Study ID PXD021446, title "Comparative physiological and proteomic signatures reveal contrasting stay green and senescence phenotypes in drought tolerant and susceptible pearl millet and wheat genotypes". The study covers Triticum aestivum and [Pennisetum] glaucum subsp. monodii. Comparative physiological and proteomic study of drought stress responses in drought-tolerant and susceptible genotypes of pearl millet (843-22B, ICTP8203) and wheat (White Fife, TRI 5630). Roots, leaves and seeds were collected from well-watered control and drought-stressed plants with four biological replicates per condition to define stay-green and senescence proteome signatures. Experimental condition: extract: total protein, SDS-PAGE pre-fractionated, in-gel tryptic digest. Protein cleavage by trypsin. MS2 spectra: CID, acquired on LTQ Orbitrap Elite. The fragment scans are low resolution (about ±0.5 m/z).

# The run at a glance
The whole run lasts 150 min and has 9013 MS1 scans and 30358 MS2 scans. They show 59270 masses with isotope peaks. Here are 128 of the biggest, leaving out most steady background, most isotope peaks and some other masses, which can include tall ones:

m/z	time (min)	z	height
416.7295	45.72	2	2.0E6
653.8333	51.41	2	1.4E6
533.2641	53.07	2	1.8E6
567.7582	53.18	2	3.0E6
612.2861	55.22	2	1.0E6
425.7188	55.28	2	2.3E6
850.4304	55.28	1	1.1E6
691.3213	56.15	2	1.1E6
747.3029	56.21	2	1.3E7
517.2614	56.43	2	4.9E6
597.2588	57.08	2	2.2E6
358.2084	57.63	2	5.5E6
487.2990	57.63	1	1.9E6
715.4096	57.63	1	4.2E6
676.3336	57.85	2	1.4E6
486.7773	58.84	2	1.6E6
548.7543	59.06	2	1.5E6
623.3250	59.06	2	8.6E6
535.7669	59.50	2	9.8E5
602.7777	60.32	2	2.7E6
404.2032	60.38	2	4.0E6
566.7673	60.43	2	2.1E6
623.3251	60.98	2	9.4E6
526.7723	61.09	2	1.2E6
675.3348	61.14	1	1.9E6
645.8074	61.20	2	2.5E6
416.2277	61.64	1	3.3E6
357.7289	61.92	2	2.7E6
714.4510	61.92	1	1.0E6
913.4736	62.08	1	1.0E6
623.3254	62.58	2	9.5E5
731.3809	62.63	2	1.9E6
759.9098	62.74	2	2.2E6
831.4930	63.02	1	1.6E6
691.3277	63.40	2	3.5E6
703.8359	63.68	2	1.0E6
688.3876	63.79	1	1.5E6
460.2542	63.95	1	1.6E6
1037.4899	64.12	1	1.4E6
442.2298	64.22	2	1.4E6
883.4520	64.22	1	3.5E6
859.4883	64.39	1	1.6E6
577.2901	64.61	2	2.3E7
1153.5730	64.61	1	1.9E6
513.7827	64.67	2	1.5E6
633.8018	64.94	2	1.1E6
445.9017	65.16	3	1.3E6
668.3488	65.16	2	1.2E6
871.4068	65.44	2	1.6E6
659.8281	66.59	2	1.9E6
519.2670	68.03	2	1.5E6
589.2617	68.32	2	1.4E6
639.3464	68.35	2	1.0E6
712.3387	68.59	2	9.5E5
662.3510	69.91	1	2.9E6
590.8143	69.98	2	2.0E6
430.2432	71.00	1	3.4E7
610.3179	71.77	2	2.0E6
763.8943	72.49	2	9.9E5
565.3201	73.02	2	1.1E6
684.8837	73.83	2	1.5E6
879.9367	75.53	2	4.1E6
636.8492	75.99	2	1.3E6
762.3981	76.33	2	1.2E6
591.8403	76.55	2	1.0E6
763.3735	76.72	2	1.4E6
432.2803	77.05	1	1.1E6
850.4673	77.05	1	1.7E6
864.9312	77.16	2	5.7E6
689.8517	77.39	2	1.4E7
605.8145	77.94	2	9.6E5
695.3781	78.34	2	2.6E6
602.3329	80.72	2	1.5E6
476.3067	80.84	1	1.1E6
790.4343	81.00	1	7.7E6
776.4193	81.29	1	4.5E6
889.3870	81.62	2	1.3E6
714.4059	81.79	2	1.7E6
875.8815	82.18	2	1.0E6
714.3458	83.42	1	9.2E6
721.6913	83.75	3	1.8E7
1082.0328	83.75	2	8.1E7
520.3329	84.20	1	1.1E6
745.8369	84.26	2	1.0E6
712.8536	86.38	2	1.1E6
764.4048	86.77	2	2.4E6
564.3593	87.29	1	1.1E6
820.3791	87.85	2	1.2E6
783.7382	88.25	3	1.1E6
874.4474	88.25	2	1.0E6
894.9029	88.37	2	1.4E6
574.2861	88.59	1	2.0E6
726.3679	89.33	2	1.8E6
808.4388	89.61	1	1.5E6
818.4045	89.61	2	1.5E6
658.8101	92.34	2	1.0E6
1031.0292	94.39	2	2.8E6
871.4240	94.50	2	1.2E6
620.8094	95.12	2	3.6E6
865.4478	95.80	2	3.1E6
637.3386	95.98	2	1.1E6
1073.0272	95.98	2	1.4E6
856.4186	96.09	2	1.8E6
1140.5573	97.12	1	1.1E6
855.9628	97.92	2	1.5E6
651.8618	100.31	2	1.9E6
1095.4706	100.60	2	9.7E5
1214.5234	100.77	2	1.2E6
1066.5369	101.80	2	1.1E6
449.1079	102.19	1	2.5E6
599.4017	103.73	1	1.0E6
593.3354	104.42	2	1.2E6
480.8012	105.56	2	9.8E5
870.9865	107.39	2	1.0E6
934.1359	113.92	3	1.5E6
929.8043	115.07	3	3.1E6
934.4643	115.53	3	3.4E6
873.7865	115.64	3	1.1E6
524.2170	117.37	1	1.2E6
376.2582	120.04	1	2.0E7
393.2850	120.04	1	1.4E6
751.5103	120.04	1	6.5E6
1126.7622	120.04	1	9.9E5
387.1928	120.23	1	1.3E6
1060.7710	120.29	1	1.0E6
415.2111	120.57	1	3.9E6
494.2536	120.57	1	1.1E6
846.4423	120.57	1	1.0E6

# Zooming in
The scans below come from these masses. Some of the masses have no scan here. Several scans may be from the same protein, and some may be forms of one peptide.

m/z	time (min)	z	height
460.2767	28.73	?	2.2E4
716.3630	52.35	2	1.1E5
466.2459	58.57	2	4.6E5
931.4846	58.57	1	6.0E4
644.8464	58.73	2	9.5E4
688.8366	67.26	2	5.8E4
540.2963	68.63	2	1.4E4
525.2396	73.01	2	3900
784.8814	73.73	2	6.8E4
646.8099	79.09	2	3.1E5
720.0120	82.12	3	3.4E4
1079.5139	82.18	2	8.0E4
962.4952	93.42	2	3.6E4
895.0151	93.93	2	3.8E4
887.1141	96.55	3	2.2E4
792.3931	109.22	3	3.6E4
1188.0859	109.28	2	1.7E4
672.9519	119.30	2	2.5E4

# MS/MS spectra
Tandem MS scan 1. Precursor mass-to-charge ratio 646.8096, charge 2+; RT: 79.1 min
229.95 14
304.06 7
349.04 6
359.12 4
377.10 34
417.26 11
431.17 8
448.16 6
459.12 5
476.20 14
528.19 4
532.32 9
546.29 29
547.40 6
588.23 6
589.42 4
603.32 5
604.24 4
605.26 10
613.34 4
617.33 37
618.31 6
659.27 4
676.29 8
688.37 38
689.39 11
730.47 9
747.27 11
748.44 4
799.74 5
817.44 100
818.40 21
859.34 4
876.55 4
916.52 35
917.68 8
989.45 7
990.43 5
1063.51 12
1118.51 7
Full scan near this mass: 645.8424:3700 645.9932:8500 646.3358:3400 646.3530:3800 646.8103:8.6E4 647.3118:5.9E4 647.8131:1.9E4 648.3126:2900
Annotated peaks: {"y7": 817.44, "y6": 688.37, "y5": 617.33, "y8": 916.52, "b3": 377.10, "y4": 546.29, "y7 M+1": 818.40, "b2": 229.95, "b4": 476.20, "y9": 1063.51, "b7": 747.27, "y6 M+1": 689.39, "y3": 417.26, "b5": 605.26, "y9²⁺": 532.32, "b6": 676.29, "y8 M+1": 917.68, "y2": 304.06, "b9": 989.45, "b10": 1118.51, "y4 M+1": 547.40, "y5 M+1": 618.31, "b5-NH3": 588.23, "a3": 349.04, "a4": 448.16, "b4-NH3": 459.12, "b9 M+1": 990.43, "b8": 876.55, "b7 M+1": 748.44, "b6-NH3": 659.27, "y4-H2O": 528.19, "b3-H2O": 359.12, "b8-NH3": 859.34}
Leading candidate: DNFVEAAELER
Match confidence: secure
From: Glycosyltransferase (LOC123104663, A0A3B6KKD4, Triticum aestivum)

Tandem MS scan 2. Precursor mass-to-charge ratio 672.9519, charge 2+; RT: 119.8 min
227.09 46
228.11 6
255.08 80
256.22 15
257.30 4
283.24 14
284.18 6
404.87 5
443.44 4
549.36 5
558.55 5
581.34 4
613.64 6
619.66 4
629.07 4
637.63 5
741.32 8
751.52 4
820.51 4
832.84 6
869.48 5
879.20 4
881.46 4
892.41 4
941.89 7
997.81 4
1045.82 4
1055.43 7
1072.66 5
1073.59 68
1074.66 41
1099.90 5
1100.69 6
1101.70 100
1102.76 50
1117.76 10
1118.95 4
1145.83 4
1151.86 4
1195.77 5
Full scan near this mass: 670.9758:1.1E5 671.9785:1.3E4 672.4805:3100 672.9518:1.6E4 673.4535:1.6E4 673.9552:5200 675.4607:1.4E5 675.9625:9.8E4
Annotated peaks: -
Leading candidate: no reliable match

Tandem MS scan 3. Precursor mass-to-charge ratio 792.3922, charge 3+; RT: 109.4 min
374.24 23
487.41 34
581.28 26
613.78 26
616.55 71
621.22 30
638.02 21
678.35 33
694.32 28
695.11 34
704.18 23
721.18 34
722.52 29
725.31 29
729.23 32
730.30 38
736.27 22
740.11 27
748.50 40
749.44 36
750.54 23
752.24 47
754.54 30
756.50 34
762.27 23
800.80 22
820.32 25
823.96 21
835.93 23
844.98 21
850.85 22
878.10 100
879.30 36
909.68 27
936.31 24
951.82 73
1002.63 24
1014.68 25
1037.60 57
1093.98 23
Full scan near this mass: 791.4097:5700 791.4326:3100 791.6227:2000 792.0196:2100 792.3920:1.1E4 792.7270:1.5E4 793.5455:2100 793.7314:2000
Annotated peaks: {"y18²⁺": 878.10, "y19²⁺": 951.82, "y5": 616.55, "y4": 487.41, "y14²⁺": 721.18, "b6": 678.35, "y6": 729.23, "b5": 621.22, "b8": 820.32, "y3": 374.24, "b17²⁺": 823.96}
Leading candidate: DAWTFGAADPNSGTAALLELAQR
Match confidence: probable
From: Peptidase M28 domain-containing protein (CFC21_047927, A0A9R1K1M1, Triticum aestivum)

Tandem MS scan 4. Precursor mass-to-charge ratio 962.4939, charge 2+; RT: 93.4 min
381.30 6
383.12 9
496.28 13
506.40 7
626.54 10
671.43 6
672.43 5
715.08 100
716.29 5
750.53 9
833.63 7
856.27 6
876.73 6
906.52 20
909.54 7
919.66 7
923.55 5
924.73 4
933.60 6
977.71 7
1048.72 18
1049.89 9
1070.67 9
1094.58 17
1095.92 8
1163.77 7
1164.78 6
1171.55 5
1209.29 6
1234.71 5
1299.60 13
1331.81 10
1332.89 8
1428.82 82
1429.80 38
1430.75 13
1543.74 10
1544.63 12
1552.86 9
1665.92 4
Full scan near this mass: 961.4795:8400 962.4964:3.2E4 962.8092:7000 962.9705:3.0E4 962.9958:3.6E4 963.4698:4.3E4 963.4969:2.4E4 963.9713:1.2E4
Annotated peaks: {"y14²⁺": 715.08, "y14": 1428.82, "y14 M+1": 1429.80, "y8": 906.52, "y10": 1048.72, "b5": 496.28, "y15 M+1": 1544.63, "y15": 1543.74, "y13": 1331.81, "y10 M+1": 1049.89, "y6": 750.53, "y13 M+1": 1332.89, "y9": 977.71, "y11": 1163.77, "y4": 506.40, "a10": 919.66, "b4": 381.30, "b9": 876.73, "y11 M+1": 1164.78, "y12": 1234.71}
Leading candidate: LPAVDPPADAAGVEDFIAR
Match confidence: secure
From: Glycosyltransferase (LOC123104663, A0A3B6KKD4, Triticum aestivum)

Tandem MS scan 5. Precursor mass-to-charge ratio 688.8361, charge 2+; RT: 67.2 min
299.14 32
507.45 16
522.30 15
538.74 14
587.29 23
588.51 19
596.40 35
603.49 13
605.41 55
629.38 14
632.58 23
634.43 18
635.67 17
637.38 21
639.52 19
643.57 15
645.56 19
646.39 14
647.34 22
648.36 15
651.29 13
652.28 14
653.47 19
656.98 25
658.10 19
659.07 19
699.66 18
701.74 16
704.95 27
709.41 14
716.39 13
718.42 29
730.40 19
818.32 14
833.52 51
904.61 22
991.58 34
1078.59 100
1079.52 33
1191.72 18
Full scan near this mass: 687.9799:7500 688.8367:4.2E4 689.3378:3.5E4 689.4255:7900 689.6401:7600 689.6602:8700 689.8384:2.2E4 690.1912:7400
Annotated peaks: {"y10": 1078.59, "y5": 605.41, "y7": 833.52, "y11²⁺": 596.40, "y9": 991.58, "y10 M+1": 1079.52, "b3": 299.14, "y6": 718.42, "y5-H2O or y11-H2O²⁺": 587.29, "y8": 904.61, "y11": 1191.72}
Leading candidate: NAISSADISDEVR
Match confidence: secure
From: Signal recognition particle receptor subunit beta (LOC123159828, A0A3B6SFX4, Triticum aestivum)

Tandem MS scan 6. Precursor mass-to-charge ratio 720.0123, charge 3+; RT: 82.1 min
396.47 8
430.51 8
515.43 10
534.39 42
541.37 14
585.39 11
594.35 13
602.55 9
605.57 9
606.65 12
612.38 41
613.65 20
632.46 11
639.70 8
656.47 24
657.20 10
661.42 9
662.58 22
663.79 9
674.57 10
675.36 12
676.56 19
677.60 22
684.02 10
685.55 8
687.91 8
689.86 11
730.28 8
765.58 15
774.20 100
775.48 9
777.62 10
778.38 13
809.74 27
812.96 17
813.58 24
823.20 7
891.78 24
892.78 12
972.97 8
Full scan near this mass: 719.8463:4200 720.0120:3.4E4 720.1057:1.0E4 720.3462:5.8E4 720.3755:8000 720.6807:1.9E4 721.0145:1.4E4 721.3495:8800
Annotated peaks: {"y14²⁺": 774.20, "y4": 534.39, "b7": 612.38, "y15²⁺": 809.74, "y6": 662.58, "b17²⁺": 812.96, "b6": 541.37, "y7 or b16²⁺": 777.62, "y5": 605.57}
Leading candidate: LVGGDVAPEDWQGGDGAPVYR
Match confidence: probable
From: Peptidase M28 domain-containing protein (CFC21_047927, A0A9R1K1M1, Triticum aestivum)

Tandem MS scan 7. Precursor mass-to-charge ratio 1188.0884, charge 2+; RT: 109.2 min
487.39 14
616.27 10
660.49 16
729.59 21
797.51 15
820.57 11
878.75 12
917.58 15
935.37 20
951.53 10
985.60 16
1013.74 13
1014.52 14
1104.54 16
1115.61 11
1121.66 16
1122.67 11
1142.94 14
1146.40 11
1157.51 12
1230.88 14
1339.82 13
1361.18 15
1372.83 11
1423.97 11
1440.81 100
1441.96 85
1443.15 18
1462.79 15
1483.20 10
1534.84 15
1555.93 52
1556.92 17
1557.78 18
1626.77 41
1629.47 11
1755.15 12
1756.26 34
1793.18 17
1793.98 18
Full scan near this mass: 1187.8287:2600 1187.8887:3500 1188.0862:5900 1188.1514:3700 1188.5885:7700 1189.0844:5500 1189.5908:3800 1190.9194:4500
Same neutral mass as scan 3, at another charge and at about the same time. Shared peaks include scan 3's b8, y4, y5, y6 and y19²⁺.
Annotated peaks: {"y14": 1440.81, "y14 M+1": 1441.96, "y15": 1555.93, "y16": 1626.77, "y6": 729.59, "b9": 935.37, "y15 M+1": 1556.92, "b6-H2O": 660.49, "y22-H2O²⁺": 1121.66, "b15": 1462.79, "b9-H2O": 917.58, "y4": 487.39, "b10-H2O": 1014.52, "y11": 1142.94, "y18": 1755.15, "b8": 820.57, "b11": 1146.40, "y5": 616.27, "y19²⁺": 951.53}
Leading candidate: DAWTFGAADPNSGTAALLELAQR
Match confidence: secure
From: Peptidase M28 domain-containing protein (CFC21_047927, A0A9R1K1M1, Triticum aestivum)

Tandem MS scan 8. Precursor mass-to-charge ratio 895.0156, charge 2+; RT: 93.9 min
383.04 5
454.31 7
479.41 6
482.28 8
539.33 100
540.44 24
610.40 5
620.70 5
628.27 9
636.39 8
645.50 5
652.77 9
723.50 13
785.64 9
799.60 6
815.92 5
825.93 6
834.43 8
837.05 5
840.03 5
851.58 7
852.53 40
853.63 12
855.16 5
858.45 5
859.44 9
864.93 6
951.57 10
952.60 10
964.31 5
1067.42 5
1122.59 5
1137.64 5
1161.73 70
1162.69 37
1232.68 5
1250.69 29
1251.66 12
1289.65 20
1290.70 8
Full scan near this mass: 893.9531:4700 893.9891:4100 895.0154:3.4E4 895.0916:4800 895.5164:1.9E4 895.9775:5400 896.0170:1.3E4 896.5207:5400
Annotated peaks: {"y5": 539.33, "y11": 1161.73, "y8": 852.53, "y11 M+1": 1162.69, "b12": 1250.69, "y5 M+1": 540.44, "y12": 1289.65, "y7": 723.50, "y8 M+1": 853.63, "b12 M+1": 1251.66, "y9": 951.57, "b6": 628.27, "y8-H2O": 834.43, "y12-H2O²⁺": 636.39, "b5-H2O": 482.28, "y12 M+1": 1290.70, "b12-H2O": 1232.68, "b6-H2O": 610.40, "y12²⁺": 645.50, "b11": 1137.64}
Leading candidate: ELTGVQPLVEALPPVAR
Match confidence: probable
From: Chloroplast inner envelope protein (LOC123122440, A0A3B5YVW2, Triticum aestivum)

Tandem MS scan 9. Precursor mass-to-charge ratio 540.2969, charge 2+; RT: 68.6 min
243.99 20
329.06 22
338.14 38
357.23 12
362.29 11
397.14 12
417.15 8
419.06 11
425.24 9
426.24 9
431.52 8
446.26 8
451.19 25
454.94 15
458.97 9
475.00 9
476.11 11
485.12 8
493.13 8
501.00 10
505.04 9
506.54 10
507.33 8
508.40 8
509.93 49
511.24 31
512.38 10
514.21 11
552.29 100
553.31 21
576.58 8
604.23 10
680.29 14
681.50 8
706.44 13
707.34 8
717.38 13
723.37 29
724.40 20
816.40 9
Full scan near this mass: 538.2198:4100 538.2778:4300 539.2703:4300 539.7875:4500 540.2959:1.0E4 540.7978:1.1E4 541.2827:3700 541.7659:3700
Annotated peaks: {"y4": 552.29, "y2": 338.14, "b5-NH3": 511.24, "y5": 723.37, "y3": 451.19, "y4 M+1": 553.31, "b3": 243.99, "b4": 357.23, "y5²⁺": 362.29, "b5-NH3 M+1": 512.38}
Leading candidate: AGDLK(carb)TLYR
Match confidence: probable
From: Chloroplast inner envelope protein (LOC123122440, A0A3B5YVW2, Triticum aestivum)

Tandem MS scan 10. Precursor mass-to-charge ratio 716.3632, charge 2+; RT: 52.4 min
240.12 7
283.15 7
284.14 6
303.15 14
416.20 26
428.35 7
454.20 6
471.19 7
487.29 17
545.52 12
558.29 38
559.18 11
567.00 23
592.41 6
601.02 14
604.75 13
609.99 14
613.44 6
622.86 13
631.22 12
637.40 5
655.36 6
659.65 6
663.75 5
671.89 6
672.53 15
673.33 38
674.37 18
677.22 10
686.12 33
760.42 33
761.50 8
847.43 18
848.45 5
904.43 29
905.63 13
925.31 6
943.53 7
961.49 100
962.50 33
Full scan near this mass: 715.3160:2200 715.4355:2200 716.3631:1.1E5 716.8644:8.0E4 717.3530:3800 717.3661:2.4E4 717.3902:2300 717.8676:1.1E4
Annotated peaks: {"y10": 961.49, "y6": 673.33, "y5": 558.29, "y10 M+1": 962.50, "y7": 760.42, "y9": 904.43, "y3": 416.20, "y11²⁺": 567.00, "y8": 847.43, "y6 M+1": 674.37, "y4": 487.29, "y2": 303.15, "y9 M+1": 905.63, "y12²⁺": 631.22, "y5 M+1": 559.18, "y7 M+1": 761.50, "b4": 471.19, "y10-H2O": 943.53, "b3-NH3": 283.15, "b4-NH3": 454.20, "y13-H2O²⁺": 671.89, "y8 M+1": 848.45}
Leading candidate: AVEK(carb)GGSSDAALQR
Match confidence: favoured
Other possibilities: (carb)-AVEKGGSSDAALQR - outside chance
Positional isomers that this scan does not fully resolve.
From: Glycosyltransferase (LOC123104663, A0A3B6KKD4, Triticum aestivum)

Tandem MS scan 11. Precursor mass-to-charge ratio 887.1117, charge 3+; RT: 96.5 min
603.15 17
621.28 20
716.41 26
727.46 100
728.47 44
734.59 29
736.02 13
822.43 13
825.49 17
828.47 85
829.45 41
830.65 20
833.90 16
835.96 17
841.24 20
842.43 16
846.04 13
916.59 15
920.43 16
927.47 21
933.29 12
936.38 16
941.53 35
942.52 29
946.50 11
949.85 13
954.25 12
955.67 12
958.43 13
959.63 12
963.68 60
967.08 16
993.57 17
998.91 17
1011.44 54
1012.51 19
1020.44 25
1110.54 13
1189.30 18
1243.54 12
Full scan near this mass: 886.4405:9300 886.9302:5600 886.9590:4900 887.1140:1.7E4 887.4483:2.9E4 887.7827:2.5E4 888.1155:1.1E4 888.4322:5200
Annotated peaks: {"y6": 727.46, "y7": 828.47, "y17²⁺": 963.68, "y6 M+1": 728.47, "y7 M+1": 829.45, "y8": 941.53, "b7-H2O": 716.41, "b6": 621.28, "b10": 993.57, "b9": 936.38, "b18²⁺": 967.08, "y16²⁺": 920.43, "y14²⁺": 833.90, "b17²⁺": 916.59, "y12²⁺": 736.02}
Leading candidate: AYATDVLSDGPVDNEK(carb)LTPLNDLR
Match confidence: uncertain
From: Chloroplast inner envelope protein (LOC123122440, A0A3B5YVW2, Triticum aestivum), if the peptide is right

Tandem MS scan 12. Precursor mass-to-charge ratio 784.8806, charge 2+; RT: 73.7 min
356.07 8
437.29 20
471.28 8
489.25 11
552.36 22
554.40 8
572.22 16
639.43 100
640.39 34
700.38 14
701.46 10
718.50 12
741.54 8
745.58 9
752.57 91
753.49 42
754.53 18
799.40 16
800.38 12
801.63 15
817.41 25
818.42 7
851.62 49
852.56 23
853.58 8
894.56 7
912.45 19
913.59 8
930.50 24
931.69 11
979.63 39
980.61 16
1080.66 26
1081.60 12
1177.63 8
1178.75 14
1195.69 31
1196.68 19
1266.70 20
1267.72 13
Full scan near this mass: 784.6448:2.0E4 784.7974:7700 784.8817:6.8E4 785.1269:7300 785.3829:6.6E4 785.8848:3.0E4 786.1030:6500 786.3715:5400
Annotated peaks: {"y5": 639.43, "y6": 752.57, "y7": 851.62, "y6 M+1": 753.49, "y8": 979.63, "y5 M+1": 640.39, "y10": 1195.69, "y9": 1080.66, "b9": 817.41, "b10": 930.50, "y7 M+1": 852.56, "y4": 552.36, "y11": 1266.70, "y3": 437.29, "b10-H2O": 912.45, "y10 M+1": 1196.68, "y8 M+1": 980.61, "b9-H2O": 799.40, "y10-NH3": 1178.75, "b8-H2O": 700.38, "y11 M+1": 1267.72, "b8": 718.50, "y9 M+1": 1081.60, "b6": 489.25, "b10 M+1": 931.69, "y10-H2O": 1177.63, "y14²⁺": 741.54, "b6-H2O": 471.28, "b9 M+1": 818.42}
Leading candidate: SGSAADTQVISDYVR
Match confidence: secure
From: Proteasome subunit beta (A0A3B6I3L9, Triticum aestivum)

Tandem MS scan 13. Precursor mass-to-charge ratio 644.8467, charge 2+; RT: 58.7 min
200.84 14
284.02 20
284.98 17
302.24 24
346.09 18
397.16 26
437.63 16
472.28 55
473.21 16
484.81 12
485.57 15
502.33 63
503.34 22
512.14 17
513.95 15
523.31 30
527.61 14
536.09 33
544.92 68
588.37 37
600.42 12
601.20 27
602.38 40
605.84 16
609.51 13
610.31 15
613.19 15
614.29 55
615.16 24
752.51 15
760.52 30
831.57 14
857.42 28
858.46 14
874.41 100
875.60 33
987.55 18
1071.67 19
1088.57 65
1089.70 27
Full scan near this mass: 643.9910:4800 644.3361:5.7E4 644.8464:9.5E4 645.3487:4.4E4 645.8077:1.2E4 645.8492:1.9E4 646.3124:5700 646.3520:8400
Annotated peaks: {"y7": 874.41, "y9²⁺": 544.92, "y9": 1088.57, "y4": 502.33, "y7 M+1": 875.60, "y6": 760.52, "y7-NH3": 857.42, "y9 M+1": 1089.70, "b3": 302.24, "y4 M+1": 503.34, "y2": 346.09, "y8": 987.55, "y7-NH3 M+1": 858.46}
Leading candidate: TVTINEEGVK(carb)R
Match confidence: favoured
From: Proteasome subunit beta (A0A3B6I3L9, Triticum aestivum), if the peptide is right

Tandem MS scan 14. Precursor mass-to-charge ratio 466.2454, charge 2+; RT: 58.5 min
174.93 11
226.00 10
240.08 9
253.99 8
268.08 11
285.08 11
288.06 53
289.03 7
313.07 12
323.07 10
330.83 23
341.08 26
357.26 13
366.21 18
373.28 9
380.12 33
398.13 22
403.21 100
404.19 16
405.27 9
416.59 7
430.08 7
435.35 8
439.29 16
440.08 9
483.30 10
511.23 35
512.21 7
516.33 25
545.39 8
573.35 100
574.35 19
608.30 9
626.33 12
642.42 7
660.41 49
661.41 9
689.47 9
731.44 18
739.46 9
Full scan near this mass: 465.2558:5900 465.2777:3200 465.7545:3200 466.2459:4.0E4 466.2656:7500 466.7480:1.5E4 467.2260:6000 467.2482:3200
Annotated peaks: {"y5": 573.35, "y3": 403.21, "y2": 288.06, "y6": 660.41, "b6-H2O": 511.23, "b4-H2O": 341.08, "y4": 516.33, "y6²⁺": 330.83, "b5-H2O": 398.13, "y5 M+1": 574.35, "y7": 731.44, "y7²⁺": 366.21, "y3 M+1": 404.19, "b7-H2O": 626.33, "b8-H2O": 739.46, "y6 M+1": 661.41, "b6-H2O M+1": 512.21, "y6-H2O": 642.42}
Leading candidate: EAASGLDIR
Match confidence: secure
From: Glycosyltransferase (LOC123104663, A0A3B6KKD4, Triticum aestivum)

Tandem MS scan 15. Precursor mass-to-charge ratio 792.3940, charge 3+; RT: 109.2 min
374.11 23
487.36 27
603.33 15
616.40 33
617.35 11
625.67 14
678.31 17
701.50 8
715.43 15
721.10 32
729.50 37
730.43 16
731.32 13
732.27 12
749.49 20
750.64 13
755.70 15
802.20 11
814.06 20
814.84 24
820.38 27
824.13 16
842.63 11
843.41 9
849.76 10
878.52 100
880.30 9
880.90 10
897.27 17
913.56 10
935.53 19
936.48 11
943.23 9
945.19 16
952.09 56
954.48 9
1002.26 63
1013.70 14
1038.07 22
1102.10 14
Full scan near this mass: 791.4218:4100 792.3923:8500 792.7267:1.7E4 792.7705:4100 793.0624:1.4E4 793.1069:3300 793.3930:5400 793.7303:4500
The same neutral mass as scan 7, at another charge and at about the same time. Shared peaks include that scan's b8, b9, y4, y5 and y6.
Annotated peaks: {"y20²⁺": 1002.26, "y6": 729.50, "y5": 616.40, "y14²⁺": 721.10, "y4": 487.36, "b8": 820.38, "y16²⁺": 814.06, "b7": 749.49, "b9": 935.53, "b6": 678.31, "y6 M+1": 730.43, "b17²⁺": 824.13, "b19²⁺": 945.19, "b5-H2O": 603.33, "y7": 842.63, "b9 M+1": 936.48, "y17²⁺": 849.76, "y8": 913.56}
Leading candidate: DAWTFGAADPNSGTAALLELAQR
Match confidence: secure
From: Peptidase M28 domain-containing protein (CFC21_047927, A0A9R1K1M1, Triticum aestivum)

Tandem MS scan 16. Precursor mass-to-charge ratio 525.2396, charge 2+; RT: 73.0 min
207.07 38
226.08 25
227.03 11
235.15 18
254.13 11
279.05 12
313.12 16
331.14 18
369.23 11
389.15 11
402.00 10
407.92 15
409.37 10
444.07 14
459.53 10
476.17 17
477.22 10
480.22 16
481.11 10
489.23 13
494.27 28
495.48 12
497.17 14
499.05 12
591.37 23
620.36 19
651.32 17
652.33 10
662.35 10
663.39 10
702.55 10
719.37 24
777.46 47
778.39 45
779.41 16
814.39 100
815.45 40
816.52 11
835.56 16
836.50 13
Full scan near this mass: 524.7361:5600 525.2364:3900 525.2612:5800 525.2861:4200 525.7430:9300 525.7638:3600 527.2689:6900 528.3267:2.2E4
Annotated peaks: -
Leading candidate: unassigned

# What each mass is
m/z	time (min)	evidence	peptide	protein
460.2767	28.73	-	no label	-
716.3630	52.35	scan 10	AVEK(carb)GGSSDAALQR (site uncertain)	Glycosyltransferase (A0A3B6KKD4)
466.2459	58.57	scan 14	EAASGLDIR	Glycosyltransferase (A0A3B6KKD4)
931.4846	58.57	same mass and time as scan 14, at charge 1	EAASGLDIR	Glycosyltransferase (A0A3B6KKD4)
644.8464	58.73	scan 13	TVTINEEGVK(carb)R (uncertain)	Proteasome subunit beta (A0A3B6I3L9), if the peptide is right
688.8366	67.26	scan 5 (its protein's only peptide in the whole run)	NAISSADISDEVR	Signal recognition particle receptor subunit beta (A0A3B6SFX4) (rests on one peptide)
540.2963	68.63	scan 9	AGDLK(carb)TLYR	Chloroplast inner envelope protein (A0A3B5YVW2)
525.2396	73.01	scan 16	no label	-
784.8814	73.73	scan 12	SGSAADTQVISDYVR	Proteasome subunit beta (A0A3B6I3L9)
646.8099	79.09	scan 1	DNFVEAAELER	Glycosyltransferase (A0A3B6KKD4)
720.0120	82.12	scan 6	LVGGDVAPEDWQGGDGAPVYR	Peptidase M28 domain-containing protein (A0A9R1K1M1)
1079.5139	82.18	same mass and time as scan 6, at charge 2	LVGGDVAPEDWQGGDGAPVYR	Peptidase M28 domain-containing protein (A0A9R1K1M1)
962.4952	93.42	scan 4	LPAVDPPADAAGVEDFIAR	Glycosyltransferase (A0A3B6KKD4)
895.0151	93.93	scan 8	ELTGVQPLVEALPPVAR	Chloroplast inner envelope protein (A0A3B5YVW2)
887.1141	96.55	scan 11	AYATDVLSDGPVDNEK(carb)LTPLNDLR (only a guess)	Chloroplast inner envelope protein (A0A3B5YVW2), if the peptide is right
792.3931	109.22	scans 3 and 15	DAWTFGAADPNSGTAALLELAQR	Peptidase M28 domain-containing protein (A0A9R1K1M1)
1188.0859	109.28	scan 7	DAWTFGAADPNSGTAALLELAQR	Peptidase M28 domain-containing protein (A0A9R1K1M1)
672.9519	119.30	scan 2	no label	-

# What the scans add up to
- Scans 1, 4, 10 and 14: 4 peptides of Glycosyltransferase (LOC123104663, A0A3B6KKD4, Triticum aestivum). These scans cover residues 63-71, 75-93, 427-437 and 464-477 of its 491 residues.
- Scans 3, 6, 7 and 15: 2 peptides of Peptidase M28 domain-containing protein (CFC21_047927, A0A9R1K1M1, Triticum aestivum). These scans cover residues 305-325 and 370-392 of its 750 residues.
- Scans 8 and 9: 2 peptides of Chloroplast inner envelope protein (LOC123122440, A0A3B5YVW2, Triticum aestivum). These scans cover residues 82-98 and 426-434 of its 1028 residues. Scan 11 may belong here too.